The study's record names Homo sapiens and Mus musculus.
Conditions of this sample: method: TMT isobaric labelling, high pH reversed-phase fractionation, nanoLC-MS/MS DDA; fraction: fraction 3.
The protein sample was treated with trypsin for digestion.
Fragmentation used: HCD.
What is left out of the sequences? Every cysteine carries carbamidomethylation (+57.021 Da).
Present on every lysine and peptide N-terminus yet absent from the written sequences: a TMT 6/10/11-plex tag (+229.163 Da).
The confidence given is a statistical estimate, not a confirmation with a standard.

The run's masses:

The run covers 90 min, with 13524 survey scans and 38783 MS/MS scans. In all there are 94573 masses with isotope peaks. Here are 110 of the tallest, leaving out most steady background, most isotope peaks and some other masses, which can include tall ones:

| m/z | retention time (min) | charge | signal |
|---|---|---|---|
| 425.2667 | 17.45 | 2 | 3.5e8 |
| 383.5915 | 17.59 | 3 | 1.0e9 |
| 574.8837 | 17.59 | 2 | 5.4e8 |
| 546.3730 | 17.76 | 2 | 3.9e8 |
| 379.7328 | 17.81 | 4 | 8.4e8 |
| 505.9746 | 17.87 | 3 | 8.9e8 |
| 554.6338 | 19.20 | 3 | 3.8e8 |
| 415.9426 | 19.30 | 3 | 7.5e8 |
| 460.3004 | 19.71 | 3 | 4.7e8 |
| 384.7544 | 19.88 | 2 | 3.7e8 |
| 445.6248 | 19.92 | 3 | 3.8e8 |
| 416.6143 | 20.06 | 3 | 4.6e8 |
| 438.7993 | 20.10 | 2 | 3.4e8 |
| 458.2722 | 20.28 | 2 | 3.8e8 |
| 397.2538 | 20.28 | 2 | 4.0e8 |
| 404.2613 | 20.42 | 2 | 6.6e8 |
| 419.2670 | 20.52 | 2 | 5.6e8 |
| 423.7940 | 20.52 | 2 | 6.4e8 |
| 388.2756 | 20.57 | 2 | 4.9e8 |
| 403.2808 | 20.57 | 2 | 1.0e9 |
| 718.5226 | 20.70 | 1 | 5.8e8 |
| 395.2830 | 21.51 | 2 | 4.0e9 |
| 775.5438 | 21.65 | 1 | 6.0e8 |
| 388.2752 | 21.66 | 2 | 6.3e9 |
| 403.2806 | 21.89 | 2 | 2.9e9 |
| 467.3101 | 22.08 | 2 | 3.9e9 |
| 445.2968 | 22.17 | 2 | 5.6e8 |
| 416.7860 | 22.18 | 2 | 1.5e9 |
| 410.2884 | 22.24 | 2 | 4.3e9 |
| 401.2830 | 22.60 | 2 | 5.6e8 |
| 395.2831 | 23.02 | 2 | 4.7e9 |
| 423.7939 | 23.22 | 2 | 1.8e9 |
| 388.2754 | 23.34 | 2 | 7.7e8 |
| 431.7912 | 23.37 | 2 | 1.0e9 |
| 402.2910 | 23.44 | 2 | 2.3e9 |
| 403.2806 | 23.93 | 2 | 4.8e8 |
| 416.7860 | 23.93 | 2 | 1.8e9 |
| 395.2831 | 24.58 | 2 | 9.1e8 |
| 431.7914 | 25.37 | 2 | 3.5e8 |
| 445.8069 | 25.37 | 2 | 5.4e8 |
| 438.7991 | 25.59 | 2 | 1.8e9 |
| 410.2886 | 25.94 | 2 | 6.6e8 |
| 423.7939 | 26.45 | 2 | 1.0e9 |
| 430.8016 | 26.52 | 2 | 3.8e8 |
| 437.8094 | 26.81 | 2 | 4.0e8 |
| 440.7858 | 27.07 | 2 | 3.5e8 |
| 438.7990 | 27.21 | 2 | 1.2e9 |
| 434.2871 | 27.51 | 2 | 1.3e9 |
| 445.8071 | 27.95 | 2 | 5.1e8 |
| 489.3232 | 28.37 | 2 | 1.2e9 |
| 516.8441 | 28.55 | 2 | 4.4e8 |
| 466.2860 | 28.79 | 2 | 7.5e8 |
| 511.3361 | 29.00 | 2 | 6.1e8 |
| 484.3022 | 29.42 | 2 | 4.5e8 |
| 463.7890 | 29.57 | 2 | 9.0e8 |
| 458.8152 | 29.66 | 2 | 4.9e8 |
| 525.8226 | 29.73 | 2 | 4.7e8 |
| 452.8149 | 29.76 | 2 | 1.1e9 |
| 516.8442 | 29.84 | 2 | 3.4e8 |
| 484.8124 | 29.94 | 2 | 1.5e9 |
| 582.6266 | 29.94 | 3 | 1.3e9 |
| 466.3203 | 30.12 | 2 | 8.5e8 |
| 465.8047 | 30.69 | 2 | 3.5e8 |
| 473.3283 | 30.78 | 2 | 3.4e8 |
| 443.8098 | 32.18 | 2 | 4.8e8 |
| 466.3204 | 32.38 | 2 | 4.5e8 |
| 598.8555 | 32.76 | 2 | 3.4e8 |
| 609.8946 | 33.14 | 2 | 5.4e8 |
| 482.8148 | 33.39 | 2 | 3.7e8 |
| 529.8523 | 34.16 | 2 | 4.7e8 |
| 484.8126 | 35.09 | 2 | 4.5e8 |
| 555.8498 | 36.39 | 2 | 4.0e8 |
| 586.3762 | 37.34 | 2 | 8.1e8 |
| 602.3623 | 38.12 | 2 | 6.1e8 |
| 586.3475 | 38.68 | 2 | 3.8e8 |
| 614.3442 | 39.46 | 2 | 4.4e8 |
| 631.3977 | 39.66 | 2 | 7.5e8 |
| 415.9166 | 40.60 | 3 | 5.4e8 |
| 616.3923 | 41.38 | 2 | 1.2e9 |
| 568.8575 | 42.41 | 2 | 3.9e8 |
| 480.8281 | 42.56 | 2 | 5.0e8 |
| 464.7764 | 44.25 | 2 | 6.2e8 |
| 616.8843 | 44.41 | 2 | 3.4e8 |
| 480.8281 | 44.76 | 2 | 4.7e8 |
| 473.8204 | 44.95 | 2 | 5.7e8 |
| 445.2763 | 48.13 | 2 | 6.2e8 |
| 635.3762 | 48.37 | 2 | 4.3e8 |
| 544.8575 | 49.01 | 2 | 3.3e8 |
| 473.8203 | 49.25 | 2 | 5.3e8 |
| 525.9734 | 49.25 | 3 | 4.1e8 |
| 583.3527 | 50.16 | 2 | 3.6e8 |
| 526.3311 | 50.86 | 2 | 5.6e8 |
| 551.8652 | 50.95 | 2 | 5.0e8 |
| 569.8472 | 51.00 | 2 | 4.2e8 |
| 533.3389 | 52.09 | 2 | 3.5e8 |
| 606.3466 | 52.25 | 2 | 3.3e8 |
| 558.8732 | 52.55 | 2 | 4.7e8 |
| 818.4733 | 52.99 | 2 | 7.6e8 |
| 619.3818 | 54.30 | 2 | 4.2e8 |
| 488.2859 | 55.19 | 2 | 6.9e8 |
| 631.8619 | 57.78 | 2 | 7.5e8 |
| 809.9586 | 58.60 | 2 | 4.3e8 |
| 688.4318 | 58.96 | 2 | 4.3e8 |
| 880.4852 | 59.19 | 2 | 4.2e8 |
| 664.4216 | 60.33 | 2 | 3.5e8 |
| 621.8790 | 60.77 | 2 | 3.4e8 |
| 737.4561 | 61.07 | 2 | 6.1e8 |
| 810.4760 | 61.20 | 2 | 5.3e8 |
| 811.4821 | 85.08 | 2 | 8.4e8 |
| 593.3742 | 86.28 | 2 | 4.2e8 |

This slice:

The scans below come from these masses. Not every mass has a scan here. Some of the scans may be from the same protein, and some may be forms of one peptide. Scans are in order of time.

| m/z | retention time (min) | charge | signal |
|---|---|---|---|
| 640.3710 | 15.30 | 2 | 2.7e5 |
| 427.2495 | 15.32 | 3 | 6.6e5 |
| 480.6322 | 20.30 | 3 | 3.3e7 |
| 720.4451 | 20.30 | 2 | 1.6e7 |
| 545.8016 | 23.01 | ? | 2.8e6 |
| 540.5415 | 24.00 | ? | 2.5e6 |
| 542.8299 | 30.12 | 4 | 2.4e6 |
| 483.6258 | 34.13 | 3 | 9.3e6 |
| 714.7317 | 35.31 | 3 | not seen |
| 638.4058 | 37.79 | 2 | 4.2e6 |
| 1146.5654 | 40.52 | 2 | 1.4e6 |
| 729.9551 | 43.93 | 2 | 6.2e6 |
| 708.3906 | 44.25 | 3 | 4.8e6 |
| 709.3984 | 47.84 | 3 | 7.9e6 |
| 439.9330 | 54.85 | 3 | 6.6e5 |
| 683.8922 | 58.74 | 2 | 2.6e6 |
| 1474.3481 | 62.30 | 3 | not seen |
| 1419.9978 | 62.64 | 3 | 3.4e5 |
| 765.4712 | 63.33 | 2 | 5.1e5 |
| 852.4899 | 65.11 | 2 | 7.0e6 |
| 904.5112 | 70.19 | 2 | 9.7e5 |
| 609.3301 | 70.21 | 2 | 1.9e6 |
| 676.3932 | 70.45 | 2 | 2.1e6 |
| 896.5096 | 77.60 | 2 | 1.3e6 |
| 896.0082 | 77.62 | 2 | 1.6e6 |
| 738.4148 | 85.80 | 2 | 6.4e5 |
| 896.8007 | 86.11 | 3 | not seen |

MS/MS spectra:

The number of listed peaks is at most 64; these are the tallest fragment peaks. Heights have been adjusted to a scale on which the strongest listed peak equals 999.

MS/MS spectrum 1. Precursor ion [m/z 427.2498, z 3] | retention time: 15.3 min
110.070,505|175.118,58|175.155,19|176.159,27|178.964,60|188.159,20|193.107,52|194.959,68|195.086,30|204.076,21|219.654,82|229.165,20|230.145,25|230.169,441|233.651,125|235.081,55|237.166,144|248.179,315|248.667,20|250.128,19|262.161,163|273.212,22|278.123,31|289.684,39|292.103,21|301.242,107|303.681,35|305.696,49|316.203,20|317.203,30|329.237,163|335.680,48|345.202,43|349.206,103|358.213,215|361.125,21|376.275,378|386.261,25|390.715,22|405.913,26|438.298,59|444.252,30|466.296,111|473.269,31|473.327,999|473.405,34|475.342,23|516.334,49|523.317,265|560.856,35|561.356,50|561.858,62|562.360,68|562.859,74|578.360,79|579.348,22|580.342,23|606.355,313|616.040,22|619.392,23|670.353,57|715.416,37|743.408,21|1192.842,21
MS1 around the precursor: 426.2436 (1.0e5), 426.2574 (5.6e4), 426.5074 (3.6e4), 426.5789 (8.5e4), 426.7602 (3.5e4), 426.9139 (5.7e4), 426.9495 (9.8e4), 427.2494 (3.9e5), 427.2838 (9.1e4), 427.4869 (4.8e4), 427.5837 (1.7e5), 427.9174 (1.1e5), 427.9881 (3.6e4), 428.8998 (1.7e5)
Explained peaks:
- 376.275: y1 +K
- 473.327: y2 +P
- 237.166: y2++
- 305.696: y3++ +H
- 329.237: b1 +V
- 466.296: b2 +H
- 233.651: b2++
- 523.317: b3 +G
- 262.161: b3++
- 670.353: b4 +M(+15.99)
- 335.680: b4++
- 606.355: b4-CH4SO
- 743.408: b5-CH4SO
- 301.242: a1
- 438.298: a2
- 405.913: parent-CH4SO+++
- 195.086: HG internal
- 110.070: H immonium
- 230.169: intact tag
Proposed sequence: VHGM(+15.99)HPK
Est. probability: 0.99

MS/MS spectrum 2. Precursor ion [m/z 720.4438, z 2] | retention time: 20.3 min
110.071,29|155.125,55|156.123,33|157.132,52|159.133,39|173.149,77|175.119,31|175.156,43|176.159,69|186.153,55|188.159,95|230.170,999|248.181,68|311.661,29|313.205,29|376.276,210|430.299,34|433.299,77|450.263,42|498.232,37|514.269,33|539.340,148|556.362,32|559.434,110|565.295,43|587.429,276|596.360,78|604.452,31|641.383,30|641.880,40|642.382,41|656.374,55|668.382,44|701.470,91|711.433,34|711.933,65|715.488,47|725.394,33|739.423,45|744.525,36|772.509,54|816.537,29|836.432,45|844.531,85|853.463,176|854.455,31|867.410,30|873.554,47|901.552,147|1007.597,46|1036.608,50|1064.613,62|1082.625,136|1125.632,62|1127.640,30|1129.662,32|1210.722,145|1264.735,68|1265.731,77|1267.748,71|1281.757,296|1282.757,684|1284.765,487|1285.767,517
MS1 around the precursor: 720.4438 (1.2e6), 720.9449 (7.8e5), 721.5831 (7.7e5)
Explained peaks:
- 376.276: y1 +K
- 433.299: y2 +G
- 596.360: y3 +Y
- 725.394: y4 +E
- 853.463: y6 +AG
- 587.429: b1 +K
- 715.488: b3 +AG
- 844.531: b4 +E
- 1007.597: b5 +Y
- 1064.613: b6 +G
- 836.432: y6-NH3
- 559.434: a1
- 816.537: a4
- 711.433: parent-H2O++
- 711.933: parent-NH3++
- 230.170: intact tag
Proposed sequence: KAGEYGK
Est. probability: 0.98

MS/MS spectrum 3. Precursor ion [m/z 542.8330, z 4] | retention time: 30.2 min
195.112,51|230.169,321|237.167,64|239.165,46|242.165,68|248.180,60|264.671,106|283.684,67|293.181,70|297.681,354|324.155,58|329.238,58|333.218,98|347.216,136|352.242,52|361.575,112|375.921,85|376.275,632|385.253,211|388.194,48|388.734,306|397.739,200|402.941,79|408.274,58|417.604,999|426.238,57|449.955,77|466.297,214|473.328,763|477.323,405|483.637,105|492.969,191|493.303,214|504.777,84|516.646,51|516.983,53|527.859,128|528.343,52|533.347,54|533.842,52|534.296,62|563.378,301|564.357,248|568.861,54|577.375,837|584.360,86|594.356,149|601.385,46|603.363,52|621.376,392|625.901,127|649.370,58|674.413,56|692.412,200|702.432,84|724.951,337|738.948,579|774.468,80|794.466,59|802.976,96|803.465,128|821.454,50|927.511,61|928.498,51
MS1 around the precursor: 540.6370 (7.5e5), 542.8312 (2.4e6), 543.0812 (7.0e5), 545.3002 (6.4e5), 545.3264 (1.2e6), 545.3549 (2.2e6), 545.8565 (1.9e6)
Explained peaks:
- 376.275: y1 +K
- 477.323: y2 +T
- 239.165: y2++
- 564.357: y3 +S
- 621.376: y4 +G
- 692.412: y5 +A
- 821.454: y6 +E
- 361.575: b5+++
- 577.375: b6++ +A
- 385.253: b6+++
- 625.901: b7++ +P
- 417.604: b7+++
- 449.955: b8+++ +P
- 738.948: b9++ +E
- 492.969: b9+++
- 774.468: b10++ +A
- 516.646: b10+++
- 802.976: b11++ +G
- 603.363: y4-H2O
- 533.347: b5-NH3++
- 568.861: b6-NH3++
- 794.466: b11-NH3++
- 195.112: PP internal
- 324.155: PPE internal
- 230.169: intact tag
- 493.303: b9+++ isotope
- 516.983: b10+++ isotope
Proposed sequence: KRPLEAPPEAGSTK
Est. probability: 0.99

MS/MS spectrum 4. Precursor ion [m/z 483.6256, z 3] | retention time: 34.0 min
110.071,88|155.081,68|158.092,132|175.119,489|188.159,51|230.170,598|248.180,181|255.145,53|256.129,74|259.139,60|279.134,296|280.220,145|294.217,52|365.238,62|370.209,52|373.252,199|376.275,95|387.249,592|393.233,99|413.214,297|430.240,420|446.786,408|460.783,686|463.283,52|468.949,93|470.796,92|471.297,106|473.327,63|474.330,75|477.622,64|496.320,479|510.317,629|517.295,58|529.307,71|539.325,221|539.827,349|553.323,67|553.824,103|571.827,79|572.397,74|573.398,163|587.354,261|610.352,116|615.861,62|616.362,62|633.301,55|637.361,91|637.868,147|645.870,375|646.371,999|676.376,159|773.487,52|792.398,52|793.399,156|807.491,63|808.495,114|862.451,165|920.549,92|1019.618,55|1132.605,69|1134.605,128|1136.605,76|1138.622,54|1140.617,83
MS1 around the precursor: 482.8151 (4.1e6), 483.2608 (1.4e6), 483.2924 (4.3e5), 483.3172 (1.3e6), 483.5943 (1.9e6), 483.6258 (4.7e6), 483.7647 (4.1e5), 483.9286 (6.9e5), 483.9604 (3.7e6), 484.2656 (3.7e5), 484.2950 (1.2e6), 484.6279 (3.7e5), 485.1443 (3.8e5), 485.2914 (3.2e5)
Explained peaks:
- 175.119: y1 +R
- 430.240: y4 +PGT
- 529.307: y5 +V
- 676.376: y6 +F
- 294.217: b1++ +K
- 773.487: b3 +GE
- 387.249: b3++
- 460.783: b4++ +F
- 1019.618: b5 +V
- 510.317: b5++
- 587.354: b7++ +PG
- 158.092: y1-NH3
- 259.139: y2-NH3
- 413.214: y4-NH3
- 477.622: parent-H2O+++
- 256.129: PGT internal
- 230.170: intact tag
Proposed sequence: KGEFVPGTR
Est. probability: 0.99

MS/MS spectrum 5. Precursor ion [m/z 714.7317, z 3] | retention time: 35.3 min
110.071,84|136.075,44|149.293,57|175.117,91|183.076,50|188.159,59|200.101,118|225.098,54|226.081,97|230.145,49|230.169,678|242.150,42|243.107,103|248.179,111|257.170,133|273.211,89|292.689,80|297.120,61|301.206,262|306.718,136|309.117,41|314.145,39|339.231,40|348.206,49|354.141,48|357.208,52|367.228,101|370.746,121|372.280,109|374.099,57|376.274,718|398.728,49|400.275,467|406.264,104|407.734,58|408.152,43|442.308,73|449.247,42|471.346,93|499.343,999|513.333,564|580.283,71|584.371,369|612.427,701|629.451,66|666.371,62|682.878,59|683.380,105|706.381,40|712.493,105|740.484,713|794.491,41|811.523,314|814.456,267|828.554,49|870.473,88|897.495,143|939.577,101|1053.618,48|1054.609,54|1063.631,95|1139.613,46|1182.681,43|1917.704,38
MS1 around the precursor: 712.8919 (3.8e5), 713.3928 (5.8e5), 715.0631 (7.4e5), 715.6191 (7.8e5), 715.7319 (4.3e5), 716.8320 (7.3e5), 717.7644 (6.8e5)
Explained peaks:
- 376.274: y1 +K
- 513.333: y2 +H
- 257.170: y2++
- 584.371: y3 +A
- 292.689: y3++
- 357.208: y4++ +E
- 814.456: y5 +T
- 407.734: y5++
- 301.206: b1 +A
- 400.275: b2 +V
- 499.343: b3 +V
- 612.427: b4 +L
- 740.484: b5 +Q
- 811.523: b6 +A
- 939.577: b7 +Q
- 1053.618: b8 +N
- 348.206: y4-H2O++
- 398.728: y5-H2O++
- 897.495: y6-CH4SO
- 794.491: b6-NH3
- 273.211: a1
- 372.280: a2
- 471.346: a3
- 712.493: a5
- 200.101: QA internal
- 242.150: LQ internal
- 243.107: QN internal
- 314.145: AQN internal
- 110.071: H immonium
- 230.169: intact tag
Proposed sequence: AVVLQAQNQM(+15.99)TEAHK
Est. probability: 0.99

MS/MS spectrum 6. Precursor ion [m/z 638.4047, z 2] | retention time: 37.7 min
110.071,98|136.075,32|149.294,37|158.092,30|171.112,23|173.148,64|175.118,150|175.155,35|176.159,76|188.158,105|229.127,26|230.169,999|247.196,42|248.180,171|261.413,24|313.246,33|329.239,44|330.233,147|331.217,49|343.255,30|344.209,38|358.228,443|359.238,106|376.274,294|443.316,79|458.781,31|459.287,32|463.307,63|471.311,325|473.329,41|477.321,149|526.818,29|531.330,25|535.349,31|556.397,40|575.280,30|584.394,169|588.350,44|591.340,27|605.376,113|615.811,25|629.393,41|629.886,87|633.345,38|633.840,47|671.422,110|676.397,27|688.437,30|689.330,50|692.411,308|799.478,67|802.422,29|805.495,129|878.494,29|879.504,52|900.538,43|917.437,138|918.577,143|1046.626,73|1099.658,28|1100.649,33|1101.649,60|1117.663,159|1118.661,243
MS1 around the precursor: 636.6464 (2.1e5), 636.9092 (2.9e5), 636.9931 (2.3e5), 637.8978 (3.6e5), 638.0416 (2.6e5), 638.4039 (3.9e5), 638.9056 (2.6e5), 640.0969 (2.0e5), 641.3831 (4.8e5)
Explained peaks:
- 376.274: y1 +K
- 477.321: y2 +T
- 605.376: y3 +Q
- 692.411: y4 +S
- 805.495: y5 +I
- 918.577: y6 +L
- 358.228: b1 +Q
- 471.311: b2 +L
- 584.394: b3 +I
- 671.422: b4 +S
- 799.478: b5 +Q
- 900.538: b6 +T
- 588.350: y3-NH3
- 330.233: a1
- 443.316: a2
- 556.397: a3
- 629.393: parent-H2O++
- 629.886: parent-NH3++
- 230.169: intact tag
Proposed sequence: QLISQTK
Est. probability: 0.99

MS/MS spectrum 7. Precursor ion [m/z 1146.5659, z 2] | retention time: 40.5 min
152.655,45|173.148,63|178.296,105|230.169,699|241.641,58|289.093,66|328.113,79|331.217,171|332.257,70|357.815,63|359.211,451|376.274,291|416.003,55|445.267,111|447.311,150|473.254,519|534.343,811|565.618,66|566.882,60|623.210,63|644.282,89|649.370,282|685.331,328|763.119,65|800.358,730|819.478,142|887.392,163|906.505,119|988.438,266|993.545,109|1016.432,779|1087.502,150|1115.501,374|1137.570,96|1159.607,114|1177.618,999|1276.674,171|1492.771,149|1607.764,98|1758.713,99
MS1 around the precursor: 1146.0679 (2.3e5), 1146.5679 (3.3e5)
Explained peaks:
- 376.274: y1 +K
- 447.311: y2 +A
- 534.343: y3 +S
- 649.370: y4 +D
- 819.478: y6 +GI
- 906.505: y7 +S
- 993.545: y8 +S
- 1177.618: y10 +PS
- 1492.771: y13 +SEV
- 359.211: b1 +E
- 473.254: b2 +N
- 685.331: b4 +PD
- 800.358: b5 +D
- 887.392: b6 +S
- 1016.432: b7 +E
- 1115.501: b8 +V
- 1159.607: y10-H2O
- 331.217: a1
- 988.438: a7
- 1087.502: a8
- 328.113: PDD internal
- 230.169: intact tag
Proposed sequence: ENPDDSEVPSSSGIDSAK
Est. probability: 0.99

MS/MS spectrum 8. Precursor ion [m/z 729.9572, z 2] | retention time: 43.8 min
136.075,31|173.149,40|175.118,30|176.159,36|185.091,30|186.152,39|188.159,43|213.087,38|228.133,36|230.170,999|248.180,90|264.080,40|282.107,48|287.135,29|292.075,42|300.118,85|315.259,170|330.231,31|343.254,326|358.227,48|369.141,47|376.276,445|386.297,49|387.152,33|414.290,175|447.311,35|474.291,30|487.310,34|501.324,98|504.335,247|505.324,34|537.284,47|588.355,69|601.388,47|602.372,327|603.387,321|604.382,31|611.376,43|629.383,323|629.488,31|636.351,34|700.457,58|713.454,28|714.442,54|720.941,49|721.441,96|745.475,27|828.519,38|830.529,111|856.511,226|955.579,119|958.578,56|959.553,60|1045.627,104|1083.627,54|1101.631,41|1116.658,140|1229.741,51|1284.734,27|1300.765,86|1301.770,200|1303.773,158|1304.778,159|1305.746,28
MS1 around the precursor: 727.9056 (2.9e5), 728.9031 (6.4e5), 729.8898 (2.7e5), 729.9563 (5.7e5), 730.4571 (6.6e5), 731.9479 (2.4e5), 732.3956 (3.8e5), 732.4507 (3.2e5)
Explained peaks:
- 376.276: y1 +K
- 504.335: y2 +Q
- 830.529: y5 +VQV
- 1045.627: y7 +SQ
- 1116.658: y8 +A
- 343.254: b1 +L
- 414.290: b2 +A
- 501.324: b3 +S
- 629.383: b4 +Q
- 856.511: b6 +VQ
- 955.579: b7 +V
- 1083.627: b8 +Q
- 487.310: y2-NH3
- 713.454: y4-H2O
- 714.442: y4-NH3
- 611.376: b4-H2O
- 315.259: a1
- 386.297: a2
- 601.388: a4
- 828.519: a6
- 721.441: parent-NH3++
- 228.133: QV internal
- 287.135: ASQ internal
- 230.170: intact tag
Proposed sequence: LASQVQVQK
Est. probability: 0.99

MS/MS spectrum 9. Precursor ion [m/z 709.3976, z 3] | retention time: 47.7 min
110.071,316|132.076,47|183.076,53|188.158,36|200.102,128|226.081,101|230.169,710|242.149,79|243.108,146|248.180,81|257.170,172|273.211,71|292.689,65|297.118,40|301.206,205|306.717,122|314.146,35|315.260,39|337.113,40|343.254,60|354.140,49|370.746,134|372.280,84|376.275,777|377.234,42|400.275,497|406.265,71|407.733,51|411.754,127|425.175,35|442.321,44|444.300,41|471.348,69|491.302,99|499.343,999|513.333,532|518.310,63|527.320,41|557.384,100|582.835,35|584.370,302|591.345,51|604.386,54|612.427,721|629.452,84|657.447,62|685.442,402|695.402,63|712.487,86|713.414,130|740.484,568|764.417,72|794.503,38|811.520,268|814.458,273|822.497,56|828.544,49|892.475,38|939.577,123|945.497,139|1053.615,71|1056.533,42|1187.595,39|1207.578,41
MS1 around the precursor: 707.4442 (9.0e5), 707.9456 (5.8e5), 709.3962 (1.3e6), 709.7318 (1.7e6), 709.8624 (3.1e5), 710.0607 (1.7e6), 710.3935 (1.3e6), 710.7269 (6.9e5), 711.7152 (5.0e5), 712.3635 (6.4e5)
Against scan 5, the neutral mass is about 16.00 Da lighter. Shared peaks include that scan's b8, y1, y2, y2++, y3, y3++, y5 and y5++.
Explained peaks:
- 376.275: y1 +K
- 513.333: y2 +H
- 257.170: y2++
- 584.370: y3 +A
- 292.689: y3++
- 713.414: y4 +E
- 814.458: y5 +T
- 407.733: y5++
- 945.497: y6 +M
- 1187.595: y8 +NQ
- 301.206: b1 +A
- 400.275: b2 +V
- 499.343: b3 +V
- 612.427: b4 +L
- 740.484: b5 +Q
- 811.520: b6 +A
- 939.577: b7 +Q
- 1053.615: b8 +N
- 695.402: y4-H2O
- 1056.533: y7-NH3
- 273.211: a1
- 372.280: a2
- 471.348: a3
- 712.487: a5
- 200.102: QA internal
- 242.149: LQ internal
- 243.108: QN internal
- 314.146: AQN internal
- 110.071: H immonium
- 230.169: intact tag
Proposed sequence: AVVLQAQNQMTEAHK
Est. probability: 0.99
Probable second peptide in the scan: LTLQHVNSNQCLDK, charge 3, m/z 710.06; its peaks: b2 444.300, y2 491.302, b3 557.384, y3 604.386, b4 685.442, y4 764.417, b5 822.497, y5 892.475

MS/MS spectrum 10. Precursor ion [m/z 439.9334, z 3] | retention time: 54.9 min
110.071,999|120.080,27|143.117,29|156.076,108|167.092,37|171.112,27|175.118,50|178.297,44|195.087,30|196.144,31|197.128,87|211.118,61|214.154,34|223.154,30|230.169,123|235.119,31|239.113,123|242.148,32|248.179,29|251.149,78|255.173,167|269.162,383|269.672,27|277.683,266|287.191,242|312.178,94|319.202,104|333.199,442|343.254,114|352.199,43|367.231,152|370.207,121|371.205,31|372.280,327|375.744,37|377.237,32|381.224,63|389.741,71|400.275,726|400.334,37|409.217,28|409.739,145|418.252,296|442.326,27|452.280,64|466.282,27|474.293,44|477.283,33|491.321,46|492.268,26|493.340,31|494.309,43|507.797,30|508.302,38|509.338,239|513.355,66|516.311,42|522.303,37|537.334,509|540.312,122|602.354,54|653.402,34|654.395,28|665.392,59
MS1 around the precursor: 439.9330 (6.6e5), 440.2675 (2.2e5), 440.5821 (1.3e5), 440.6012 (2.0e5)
Explained peaks:
- 269.162: y2 +HL
- 370.207: y3 +T
- 242.148: y4++ +L
- 540.312: y5 +G
- 653.402: y6 +L
- 287.191: b1 +G
- 400.275: b2 +L
- 537.334: b3 +H
- 665.392: b4 +Q
- 333.199: b4++
- 389.741: b5++ +L
- 418.252: b6++ +G
- 251.149: y2-H2O
- 352.199: y3-H2O
- 522.303: y5-H2O
- 381.224: b5-NH3++
- 409.739: b6-NH3++
- 466.282: b7-NH3++
- 372.280: a2
- 509.338: a3
- 143.117: LG-CO internal
- 171.112: LG internal
- 211.118: TH-CO internal
- 239.113: TH internal
- 409.217: GLTH internal
- 110.071: H immonium
- 230.169: intact tag
Proposed sequence: GLHQLGLTHL
Est. probability: 0.99

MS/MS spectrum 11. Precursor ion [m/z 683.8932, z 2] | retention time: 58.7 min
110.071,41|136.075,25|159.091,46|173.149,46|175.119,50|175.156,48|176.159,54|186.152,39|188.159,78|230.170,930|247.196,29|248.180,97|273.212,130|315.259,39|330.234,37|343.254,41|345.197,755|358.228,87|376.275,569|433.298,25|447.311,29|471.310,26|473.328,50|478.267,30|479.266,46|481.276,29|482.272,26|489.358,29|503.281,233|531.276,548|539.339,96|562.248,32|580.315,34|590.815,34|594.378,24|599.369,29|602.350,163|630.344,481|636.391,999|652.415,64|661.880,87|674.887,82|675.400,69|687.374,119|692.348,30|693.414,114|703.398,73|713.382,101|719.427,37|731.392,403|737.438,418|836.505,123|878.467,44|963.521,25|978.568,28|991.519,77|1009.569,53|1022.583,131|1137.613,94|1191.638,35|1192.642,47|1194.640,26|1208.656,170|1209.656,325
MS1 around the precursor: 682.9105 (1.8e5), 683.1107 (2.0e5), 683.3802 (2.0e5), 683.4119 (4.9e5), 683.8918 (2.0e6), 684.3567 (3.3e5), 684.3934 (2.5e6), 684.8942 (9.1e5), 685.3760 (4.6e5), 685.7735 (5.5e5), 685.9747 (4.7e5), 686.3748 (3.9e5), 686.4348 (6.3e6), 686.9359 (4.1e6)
Explained peaks:
- 376.275: y1 +K
- 539.339: y2 +Y
- 636.391: y3 +P
- 737.438: y4 +T
- 836.505: y5 +V
- 1022.583: y6 +W
- 345.197: b1 +D
- 531.276: b2 +W
- 630.344: b3 +V
- 731.392: b4 +T
- 719.427: y4-H2O
- 713.382: b4-H2O
- 503.281: a2
- 602.350: a3
- 703.398: a4
- 674.887: parent-H2O++
- 136.075: Y immonium
- 159.091: W immonium
- 230.170: intact tag
Proposed sequence: DWVTPYK
Est. probability: 0.99

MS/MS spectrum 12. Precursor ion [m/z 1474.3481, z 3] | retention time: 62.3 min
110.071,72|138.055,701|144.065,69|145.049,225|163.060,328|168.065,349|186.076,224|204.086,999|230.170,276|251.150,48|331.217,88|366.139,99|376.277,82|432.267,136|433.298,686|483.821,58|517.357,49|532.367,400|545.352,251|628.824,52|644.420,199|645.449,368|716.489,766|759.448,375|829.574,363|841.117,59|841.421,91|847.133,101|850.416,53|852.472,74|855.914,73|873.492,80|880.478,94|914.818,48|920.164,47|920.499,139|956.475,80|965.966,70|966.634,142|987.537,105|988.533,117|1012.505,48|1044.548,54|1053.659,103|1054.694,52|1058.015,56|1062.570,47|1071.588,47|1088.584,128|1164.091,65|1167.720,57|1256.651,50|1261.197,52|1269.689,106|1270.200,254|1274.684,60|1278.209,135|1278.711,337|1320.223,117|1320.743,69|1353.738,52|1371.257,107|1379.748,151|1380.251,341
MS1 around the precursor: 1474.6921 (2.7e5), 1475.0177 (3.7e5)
Explained peaks: no ion series assigned
Proposed sequence: unidentified

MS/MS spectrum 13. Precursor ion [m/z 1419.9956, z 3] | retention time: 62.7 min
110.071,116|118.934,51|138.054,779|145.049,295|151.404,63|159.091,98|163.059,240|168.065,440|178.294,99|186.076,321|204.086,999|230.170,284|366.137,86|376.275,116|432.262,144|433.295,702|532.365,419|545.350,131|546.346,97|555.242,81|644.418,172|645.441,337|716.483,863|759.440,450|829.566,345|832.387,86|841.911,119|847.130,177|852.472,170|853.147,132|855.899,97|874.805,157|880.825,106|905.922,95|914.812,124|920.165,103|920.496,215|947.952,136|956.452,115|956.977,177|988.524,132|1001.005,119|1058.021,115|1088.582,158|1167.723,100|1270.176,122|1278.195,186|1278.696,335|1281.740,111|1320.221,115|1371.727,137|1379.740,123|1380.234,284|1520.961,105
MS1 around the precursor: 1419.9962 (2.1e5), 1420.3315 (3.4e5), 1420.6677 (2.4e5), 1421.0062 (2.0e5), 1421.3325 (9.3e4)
Explained peaks:
- 376.275: y1 +K
- 433.295: y2 +G
- 532.365: y3 +V
- 645.441: y4 +L
- 716.483: y5 +A
- 829.566: y6 +I
- 1281.740: y10
- 432.262: b2 +TT
- 545.350: b3 +L
- 644.418: b4 +V
- 759.440: b5 +D
- 1088.582: b8 +NNT
- 138.054: HexNAc fragment
- 168.065: HexNAc-2H2O
- 186.076: HexNAc-H2O
- 204.086: HexNAc
- 366.137: HexHexNAc
- 852.472: Y0+++
- 920.165: Y1+++
- 1278.195: Y0++
- 1379.740: Y1++
- 110.071: H immonium
- 159.091: W immonium
- 230.170: intact tag
- 920.496: Y1+++ isotope
- 1278.696: Y0++ isotope
- 1380.234: Y1++ isotope
Proposed sequence: TTLVDNNTWNNSHIALVGK with an N-glycan of composition HexNAc2Hex8 (+1702.581 Da) (unlocalised)
Est. probability: 0.90

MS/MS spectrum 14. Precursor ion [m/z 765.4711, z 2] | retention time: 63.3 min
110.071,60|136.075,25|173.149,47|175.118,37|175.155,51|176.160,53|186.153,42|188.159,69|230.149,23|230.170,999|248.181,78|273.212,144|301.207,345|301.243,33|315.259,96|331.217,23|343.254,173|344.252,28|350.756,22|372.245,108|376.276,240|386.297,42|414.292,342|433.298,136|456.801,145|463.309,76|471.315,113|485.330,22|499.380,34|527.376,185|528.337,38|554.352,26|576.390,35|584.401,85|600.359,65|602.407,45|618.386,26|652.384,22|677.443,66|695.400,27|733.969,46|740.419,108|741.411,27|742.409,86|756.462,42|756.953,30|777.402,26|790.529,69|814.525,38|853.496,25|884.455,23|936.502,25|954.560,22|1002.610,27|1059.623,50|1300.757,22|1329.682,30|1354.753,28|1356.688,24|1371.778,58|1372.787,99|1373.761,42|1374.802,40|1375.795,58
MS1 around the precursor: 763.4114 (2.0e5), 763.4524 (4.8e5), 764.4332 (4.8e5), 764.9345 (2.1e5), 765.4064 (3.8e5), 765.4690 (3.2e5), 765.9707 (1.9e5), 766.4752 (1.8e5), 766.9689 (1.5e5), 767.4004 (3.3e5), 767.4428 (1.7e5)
Explained peaks:
- 376.276: y1 +K
- 463.309: y2 +S
- 576.390: y3 +L
- 677.443: y4 +T
- 790.529: y5 +I
- 1002.610: y7 +PD
- 1059.623: y8 +G
- 343.254: b1 +L
- 471.315: b2 +Q
- 528.337: b3 +G
- 740.419: b5 +PD
- 853.496: b6 +I
- 954.560: b7 +T
- 315.259: a1
- 756.462: parent-H2O++
- 756.953: parent-NH3++
- 230.170: intact tag
Proposed sequence: LQGPDITLSK
Est. probability: 0.99

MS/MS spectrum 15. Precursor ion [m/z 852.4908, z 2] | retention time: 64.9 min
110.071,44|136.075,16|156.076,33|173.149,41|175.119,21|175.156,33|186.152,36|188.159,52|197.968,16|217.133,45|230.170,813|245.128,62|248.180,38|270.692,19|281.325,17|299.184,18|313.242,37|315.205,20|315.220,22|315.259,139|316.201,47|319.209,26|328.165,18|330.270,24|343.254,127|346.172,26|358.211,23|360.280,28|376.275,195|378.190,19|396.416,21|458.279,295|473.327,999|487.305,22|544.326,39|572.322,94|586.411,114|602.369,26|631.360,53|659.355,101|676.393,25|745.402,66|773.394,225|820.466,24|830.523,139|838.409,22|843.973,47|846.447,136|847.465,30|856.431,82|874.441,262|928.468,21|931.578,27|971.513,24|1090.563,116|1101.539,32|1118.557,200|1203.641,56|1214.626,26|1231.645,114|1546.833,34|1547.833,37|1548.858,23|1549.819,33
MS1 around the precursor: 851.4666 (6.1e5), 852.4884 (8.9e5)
Explained peaks:
- 376.275: y1 +K
- 473.327: y2 +P
- 586.411: y3 +L
- 830.523: y5 +PF
- 931.578: y6 +T
- 343.254: b1 +I
- 458.279: b2 +D
- 572.322: b3 +N
- 659.355: b4 +S
- 773.394: b5 +N
- 874.441: b6 +T
- 1118.557: b8 +PF
- 1231.645: b9 +L
- 856.431: b6-H2O
- 1101.539: b8-NH3
- 1214.626: b9-NH3
- 315.259: a1
- 544.326: a3
- 631.360: a4
- 745.402: a5
- 846.447: a6
- 1090.563: a8
- 843.973: parent-NH3++
- 217.133: PF-CO internal
- 245.128: PF internal
- 328.165: TPF-H2O internal
- 346.172: TPF internal
- 358.211: PFL internal
- 230.170: intact tag
Proposed sequence: IDNSNTPFLPK
Est. probability: 0.99

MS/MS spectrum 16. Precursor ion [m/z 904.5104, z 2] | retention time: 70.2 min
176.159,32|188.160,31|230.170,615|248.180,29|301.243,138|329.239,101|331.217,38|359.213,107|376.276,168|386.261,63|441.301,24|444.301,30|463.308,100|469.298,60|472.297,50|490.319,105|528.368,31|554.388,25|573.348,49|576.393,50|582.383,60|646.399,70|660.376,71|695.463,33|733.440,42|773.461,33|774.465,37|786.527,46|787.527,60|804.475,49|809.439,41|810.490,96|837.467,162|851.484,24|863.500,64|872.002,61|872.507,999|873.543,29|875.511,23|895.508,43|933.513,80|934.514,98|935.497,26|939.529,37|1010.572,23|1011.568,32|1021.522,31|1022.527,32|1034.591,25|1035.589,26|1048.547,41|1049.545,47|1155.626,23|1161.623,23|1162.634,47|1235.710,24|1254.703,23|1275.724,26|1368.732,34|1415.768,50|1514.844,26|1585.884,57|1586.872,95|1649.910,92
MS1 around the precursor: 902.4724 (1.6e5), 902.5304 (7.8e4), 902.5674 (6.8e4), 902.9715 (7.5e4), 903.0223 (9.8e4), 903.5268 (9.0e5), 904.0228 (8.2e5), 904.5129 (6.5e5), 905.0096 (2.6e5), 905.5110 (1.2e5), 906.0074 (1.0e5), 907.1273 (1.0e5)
Explained peaks:
- 376.276: y1 +K
- 490.319: y2 +N
- 733.440: y5 +SGV
- 804.475: y6 +A
- 933.513: y7 +E
- 1048.547: y8 +D
- 329.239: b1 +V
- 386.261: b2 +G
- 469.298: b3-CH4SO
- 582.383: b4-CH4SO
- 695.463: b5-CH4SO
- 810.490: b6-CH4SO
- 939.529: b7-CH4SO
- 1010.572: b8-CH4SO
- 301.243: a1
- 872.002: parent-CH4SO++
- 230.170: intact tag
- 872.507: parent-CH4SO++ isotope
- 934.514: y7 isotope
- 1011.568: b8-CH4SO isotope
- 1049.545: y8 isotope
Proposed sequence: VGM(+15.99)LLDEASGVNK via the M+1 peak
Est. probability: 0.99

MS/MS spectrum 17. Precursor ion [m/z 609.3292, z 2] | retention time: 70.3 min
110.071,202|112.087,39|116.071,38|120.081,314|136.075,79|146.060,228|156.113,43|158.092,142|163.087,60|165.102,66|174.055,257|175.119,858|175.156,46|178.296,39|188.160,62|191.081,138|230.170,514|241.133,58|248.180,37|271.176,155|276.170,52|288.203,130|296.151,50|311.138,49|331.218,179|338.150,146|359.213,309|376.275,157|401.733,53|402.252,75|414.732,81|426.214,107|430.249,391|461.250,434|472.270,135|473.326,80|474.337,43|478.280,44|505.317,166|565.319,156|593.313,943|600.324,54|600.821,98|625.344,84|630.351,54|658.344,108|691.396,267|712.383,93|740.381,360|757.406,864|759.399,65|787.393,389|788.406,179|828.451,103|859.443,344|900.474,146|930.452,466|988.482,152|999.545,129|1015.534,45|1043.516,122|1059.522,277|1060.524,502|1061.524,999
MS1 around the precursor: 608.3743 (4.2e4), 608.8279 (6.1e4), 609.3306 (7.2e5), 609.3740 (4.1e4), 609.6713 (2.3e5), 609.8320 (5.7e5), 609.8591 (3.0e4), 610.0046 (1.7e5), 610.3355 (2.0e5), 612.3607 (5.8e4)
Explained peaks:
- 175.119: y1 +R
- 288.203: y2 +L
- 478.280: y3 +W(+3.99)
- 625.344: y4 +F
- 788.406: y5 +Y
- 859.443: y6 +A
- 359.213: b1 +E
- 430.249: b2 +A
- 593.313: b3 +Y
- 740.381: b4 +F
- 930.452: b5 +W(+3.99)
- 158.092: y1-NH3
- 271.176: y2-NH3
- 461.250: y3-NH3
- 331.218: a1
- 402.252: a2
- 565.319: a3
- 712.383: a4
- 600.324: parent-H2O++
- 600.821: parent-NH3++
- 311.138: YF internal
- 338.150: FW(+3.99) internal
- 112.087: R-NH3 immonium
- 120.081: F immonium
- 136.075: Y immonium
- 230.170: intact tag
Proposed sequence: EAYFW(+3.99)LR
Est. probability: 0.90

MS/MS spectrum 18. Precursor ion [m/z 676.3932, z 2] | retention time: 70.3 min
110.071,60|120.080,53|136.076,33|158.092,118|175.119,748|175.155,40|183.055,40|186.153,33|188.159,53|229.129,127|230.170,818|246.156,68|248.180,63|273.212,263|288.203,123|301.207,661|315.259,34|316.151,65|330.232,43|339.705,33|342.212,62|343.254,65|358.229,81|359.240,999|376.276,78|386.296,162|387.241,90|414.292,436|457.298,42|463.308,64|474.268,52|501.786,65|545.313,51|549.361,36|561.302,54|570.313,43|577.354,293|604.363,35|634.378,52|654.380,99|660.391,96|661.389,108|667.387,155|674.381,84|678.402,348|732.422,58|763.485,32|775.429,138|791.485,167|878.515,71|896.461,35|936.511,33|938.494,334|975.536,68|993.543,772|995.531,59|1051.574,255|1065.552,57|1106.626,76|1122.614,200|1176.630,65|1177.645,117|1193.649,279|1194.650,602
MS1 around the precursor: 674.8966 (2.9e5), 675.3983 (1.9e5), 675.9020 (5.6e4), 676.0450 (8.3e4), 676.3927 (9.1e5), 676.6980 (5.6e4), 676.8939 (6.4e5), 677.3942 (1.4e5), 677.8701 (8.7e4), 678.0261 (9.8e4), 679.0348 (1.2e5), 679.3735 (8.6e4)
Explained peaks:
- 175.119: y1 +R
- 246.156: y2 +A
- 359.240: y3 +L
- 474.268: y4 +D
- 561.302: y5 +S
- 674.381: y6 +L
- 775.429: y7 +T
- 938.494: y8 +Y
- 1051.574: y9 +I
- 301.207: b1 +A
- 414.292: b2 +I
- 577.354: b3 +Y
- 678.402: b4 +T
- 791.485: b5 +L
- 878.515: b6 +S
- 993.543: b7 +D
- 1106.626: b8 +L
- 158.092: y1-NH3
- 229.129: y2-NH3
- 342.212: y3-NH3
- 660.391: b4-H2O
- 975.536: b7-H2O
- 273.212: a1
- 386.296: a2
- 549.361: a3
- 763.485: a5
- 667.387: parent-H2O++
- 316.151: LSD internal
- 136.076: Y immonium
- 230.170: intact tag
Proposed sequence: AIYTLSDLAR
Est. probability: 0.99
Probable second peptide in the scan: QVFGAFGEIR, charge 2, m/z 676.88; its peaks: y2 288.203, b2 457.298, b3 604.363, b4 661.389, b5 732.422, y8 896.461, b7 936.511, y9 995.531, b8 1065.552

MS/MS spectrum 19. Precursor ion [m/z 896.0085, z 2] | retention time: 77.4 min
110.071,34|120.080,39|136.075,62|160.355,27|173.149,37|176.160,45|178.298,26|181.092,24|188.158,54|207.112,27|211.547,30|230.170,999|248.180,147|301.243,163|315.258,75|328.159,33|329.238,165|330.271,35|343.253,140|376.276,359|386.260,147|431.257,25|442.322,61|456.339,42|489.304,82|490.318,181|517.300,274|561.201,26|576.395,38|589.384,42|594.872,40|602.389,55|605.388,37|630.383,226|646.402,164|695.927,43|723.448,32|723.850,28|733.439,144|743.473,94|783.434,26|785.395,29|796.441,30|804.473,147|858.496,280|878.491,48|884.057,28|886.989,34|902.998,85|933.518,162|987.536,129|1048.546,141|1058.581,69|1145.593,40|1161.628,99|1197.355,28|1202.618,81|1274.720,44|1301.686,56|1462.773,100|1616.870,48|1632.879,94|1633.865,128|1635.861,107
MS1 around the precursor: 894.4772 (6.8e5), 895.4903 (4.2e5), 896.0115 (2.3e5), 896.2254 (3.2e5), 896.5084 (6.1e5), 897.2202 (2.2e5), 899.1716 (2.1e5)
Explained peaks:
- 376.276: y1 +K
- 490.318: y2 +N
- 589.384: y3 +V
- 646.402: y4 +G
- 733.439: y5 +S
- 804.473: y6 +A
- 933.518: y7 +E
- 1048.546: y8 +D
- 1161.628: y9 +L
- 1274.720: y10 +L
- 1462.773: y12 +GM
- 329.238: b1 +V
- 386.260: b2 +G
- 517.300: b3 +M
- 630.383: b4 +L
- 743.473: b5 +L
- 858.496: b6 +D
- 987.536: b7 +E
- 1058.581: b8 +A
- 1202.618: b10 +SG
- 1301.686: b11 +V
- 301.243: a1
- 489.304: a3
- 602.389: a4
- 230.170: intact tag
Proposed sequence: VGMLLDEASGVNK
Est. probability: 0.99

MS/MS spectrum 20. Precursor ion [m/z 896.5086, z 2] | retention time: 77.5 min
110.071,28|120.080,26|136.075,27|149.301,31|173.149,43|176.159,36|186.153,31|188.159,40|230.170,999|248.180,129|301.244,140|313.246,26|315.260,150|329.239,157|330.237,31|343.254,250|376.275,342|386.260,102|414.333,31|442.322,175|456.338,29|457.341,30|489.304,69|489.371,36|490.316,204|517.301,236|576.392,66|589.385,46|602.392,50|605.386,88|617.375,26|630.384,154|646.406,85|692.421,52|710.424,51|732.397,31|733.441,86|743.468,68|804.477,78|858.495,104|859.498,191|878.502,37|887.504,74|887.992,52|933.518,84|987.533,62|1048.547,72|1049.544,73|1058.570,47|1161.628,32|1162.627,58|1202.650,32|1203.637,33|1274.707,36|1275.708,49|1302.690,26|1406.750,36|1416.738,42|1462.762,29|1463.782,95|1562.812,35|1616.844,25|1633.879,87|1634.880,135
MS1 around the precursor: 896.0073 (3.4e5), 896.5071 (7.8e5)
Explained peaks:
- 376.275: y1 +K
- 490.316: y2 +N
- 589.385: y3 +V
- 646.406: y4 +G
- 733.441: y5 +S
- 804.477: y6 +A
- 933.518: y7 +E
- 1048.547: y8 +D
- 1161.628: y9 +L
- 1274.707: y10 +L
- 1462.762: y12 +GM
- 329.239: b1 +V
- 386.260: b2 +G
- 517.301: b3 +M
- 630.384: b4 +L
- 743.468: b5 +L
- 858.495: b6 +D
- 987.533: b7 +E
- 1058.570: b8 +A
- 301.244: a1
- 489.304: a3
- 602.392: a4
- 887.504: parent-NH3++
- 230.170: intact tag
- 859.498: b6 isotope
- 1049.544: y8 isotope
- 1162.627: y9 isotope
- 1275.708: y10 isotope
Proposed sequence: VGMLLDEASGVNK via the M+1 peak
Est. probability: 0.99

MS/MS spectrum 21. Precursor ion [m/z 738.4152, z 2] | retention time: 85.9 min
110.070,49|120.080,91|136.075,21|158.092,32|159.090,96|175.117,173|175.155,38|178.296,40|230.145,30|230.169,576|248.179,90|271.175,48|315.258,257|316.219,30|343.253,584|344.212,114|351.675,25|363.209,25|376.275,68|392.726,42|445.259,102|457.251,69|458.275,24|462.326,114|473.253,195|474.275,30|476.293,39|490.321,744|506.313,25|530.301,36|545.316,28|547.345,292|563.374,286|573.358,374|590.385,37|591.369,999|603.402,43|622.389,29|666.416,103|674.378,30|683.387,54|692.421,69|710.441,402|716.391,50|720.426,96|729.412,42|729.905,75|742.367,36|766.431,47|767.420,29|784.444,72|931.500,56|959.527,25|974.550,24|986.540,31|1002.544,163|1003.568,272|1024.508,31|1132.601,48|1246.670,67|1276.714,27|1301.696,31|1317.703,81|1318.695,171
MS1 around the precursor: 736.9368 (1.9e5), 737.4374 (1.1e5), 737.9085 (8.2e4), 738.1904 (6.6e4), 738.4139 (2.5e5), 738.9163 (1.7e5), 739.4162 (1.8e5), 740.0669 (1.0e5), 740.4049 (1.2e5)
Explained peaks:
- 175.117: y1 +R
- 474.275: y3 +WL
- 545.316: y4 +A
- 1003.568: y8
- 1132.601: y9 +E
- 344.212: b1 +N
- 473.253: b2 +E
- 683.387: b4 +PL
- 784.444: b5 +T
- 931.500: b6 +F
- 1002.544: b7 +A
- 1301.696: b9 +WL
- 158.092: y1-NH3
- 271.175: y2-NH3
- 457.251: y3-NH3
- 986.540: y8-NH3
- 766.431: b5-H2O
- 316.219: a1
- 445.259: a2
- 974.550: a7
- 729.412: parent-H2O++
- 729.905: parent-NH3++
- 120.080: F immonium
- 159.090: W immonium
- 230.169: intact tag
Proposed sequence: NEPLTFAWLR
Est. probability: 0.99

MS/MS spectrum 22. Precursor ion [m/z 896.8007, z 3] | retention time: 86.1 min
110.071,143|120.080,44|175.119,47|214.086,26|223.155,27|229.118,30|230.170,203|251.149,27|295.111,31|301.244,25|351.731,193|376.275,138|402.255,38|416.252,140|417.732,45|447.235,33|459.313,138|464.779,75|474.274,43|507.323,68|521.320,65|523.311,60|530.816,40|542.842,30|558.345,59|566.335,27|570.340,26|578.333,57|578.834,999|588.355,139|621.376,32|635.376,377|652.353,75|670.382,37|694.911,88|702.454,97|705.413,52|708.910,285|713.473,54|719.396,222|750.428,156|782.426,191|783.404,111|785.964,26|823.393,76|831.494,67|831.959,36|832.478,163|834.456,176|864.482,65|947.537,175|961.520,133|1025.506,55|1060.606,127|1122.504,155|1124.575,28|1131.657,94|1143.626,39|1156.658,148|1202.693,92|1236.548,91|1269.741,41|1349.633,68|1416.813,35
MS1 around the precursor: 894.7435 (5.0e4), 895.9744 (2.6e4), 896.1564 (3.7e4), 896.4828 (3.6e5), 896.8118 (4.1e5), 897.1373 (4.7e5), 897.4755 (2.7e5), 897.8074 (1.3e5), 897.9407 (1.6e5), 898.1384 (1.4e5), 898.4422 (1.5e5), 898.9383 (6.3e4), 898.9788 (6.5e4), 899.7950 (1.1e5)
Explained peaks:
- 175.119: y1 +R
- 823.393: y6
- 1122.504: y9 +PSD
- 1236.548: y10 +N
- 1349.633: y11 +L
- 558.345: b3 +SLQ
- 705.413: b4 +F
- 834.456: b5 +E
- 947.537: b6 +L
- 1131.657: b8 +IA
- 1202.693: b9 +A
- 670.382: b10++ +H
- 832.478: b13++ +LNP
- 447.235: y3-NH3
- 110.071: H immonium
- 120.080: F immonium
- 230.170: intact tag
Proposed sequence: SLQFELIAAHLNPSDTEEW(+3.99)VR
Est. probability: 0.85

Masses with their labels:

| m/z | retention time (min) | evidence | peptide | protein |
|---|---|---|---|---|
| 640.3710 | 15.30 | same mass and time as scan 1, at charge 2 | VHGM(+15.99)HPK | Zmynd11 |
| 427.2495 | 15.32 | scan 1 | VHGM(+15.99)HPK | Zmynd11 |
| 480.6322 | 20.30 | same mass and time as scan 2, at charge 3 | KAGEYGK | Exosc10 |
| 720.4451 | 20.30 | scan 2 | KAGEYGK | Exosc10 |
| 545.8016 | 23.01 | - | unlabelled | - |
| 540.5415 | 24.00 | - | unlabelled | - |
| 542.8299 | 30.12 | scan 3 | KRPLEAPPEAGSTK | Nova1 |
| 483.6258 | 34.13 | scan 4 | KGEFVPGTR | Nova1 |
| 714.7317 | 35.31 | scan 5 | AVVLQAQNQM(+15.99)TEAHK | Anapc5 |
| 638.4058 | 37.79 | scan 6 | QLISQTK | Zmynd11 |
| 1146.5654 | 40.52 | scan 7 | ENPDDSEVPSSSGIDSAK | Gtf3c3 |
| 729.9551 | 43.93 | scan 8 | LASQVQVQK | Exosc10 |
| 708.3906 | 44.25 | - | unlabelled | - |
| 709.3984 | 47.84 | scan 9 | AVVLQAQNQMTEAHK | Anapc5 |
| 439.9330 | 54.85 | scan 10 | GLHQLGLTHL | Gtf3c3 |
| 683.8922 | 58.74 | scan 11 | DWVTPYK | Anapc5 |
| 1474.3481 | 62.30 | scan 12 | unlabelled | - |
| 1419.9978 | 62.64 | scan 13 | TTLVDNNTWNNSHIALVGK, carrying an N-glycan of composition HexNAc2Hex8 (+1702.581 Da) at an undetermined site | Stt3b |
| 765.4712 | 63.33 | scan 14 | LQGPDITLSK | Anapc5 |
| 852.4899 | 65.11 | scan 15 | IDNSNTPFLPK | Exosc10 |
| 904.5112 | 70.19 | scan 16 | VGM(+15.99)LLDEASGVNK via the M+1 peak | Exosc10 |
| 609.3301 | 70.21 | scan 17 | EAYFW(+3.99)LR | Stt3b |
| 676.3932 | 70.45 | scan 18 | AIYTLSDLAR | Gtf3c3 |
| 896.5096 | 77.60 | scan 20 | VGMLLDEASGVNK via the M+1 peak | Exosc10 |
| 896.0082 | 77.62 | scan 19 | VGMLLDEASGVNK | Exosc10 |
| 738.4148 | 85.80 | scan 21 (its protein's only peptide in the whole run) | NEPLTFAWLR | Supv3l1 (rests on one peptide) |
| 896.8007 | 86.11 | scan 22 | SLQFELIAAHLNPSDTEEW(+3.99)VR | Gtf3c3 |

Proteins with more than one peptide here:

- Scans 1 and 6: 2 peptides of Zinc finger MYND domain-containing protein 11 (Zmynd11, Q8R5C8). These scans cover residues 44-50 and 552-558 of its 602 residues.
- Scans 2, 8, 15, 16, 19 and 20: 4 peptides of Exosome complex component 10 (Exosc10, P56960). These scans cover residues 124-136, 159-165, 191-201 and 726-734 of its 887 residues.
- Scans 3 and 4: 2 peptides of RNA-binding protein Nova-1 (Nova1, Q9JKN6). These scans cover residues 27-40 and 460-468 of its 507 residues.
- Scans 5, 9, 11 and 14: 3 peptides of Anaphase-promoting complex subunit 5 (Anapc5, Q8BTZ4). These scans cover residues 16-22, 56-65 and 533-547 of its 740 residues.
- Scans 7, 10, 18 and 22: 4 peptides of General transcription factor IIIC, polypeptide 3 (Gtf3c3, Q3TMP1). These scans cover residues 46-63, 198-218, 628-637 and 816-825 of its 882 residues.
- Scans 13 and 17: 2 peptides of Dolichyl-diphosphooligosaccharide--protein glycosyltransferase subunit STT3B (Stt3b, Q3TDQ1). These scans cover residues 583-589 and 615-633 of its 823 residues.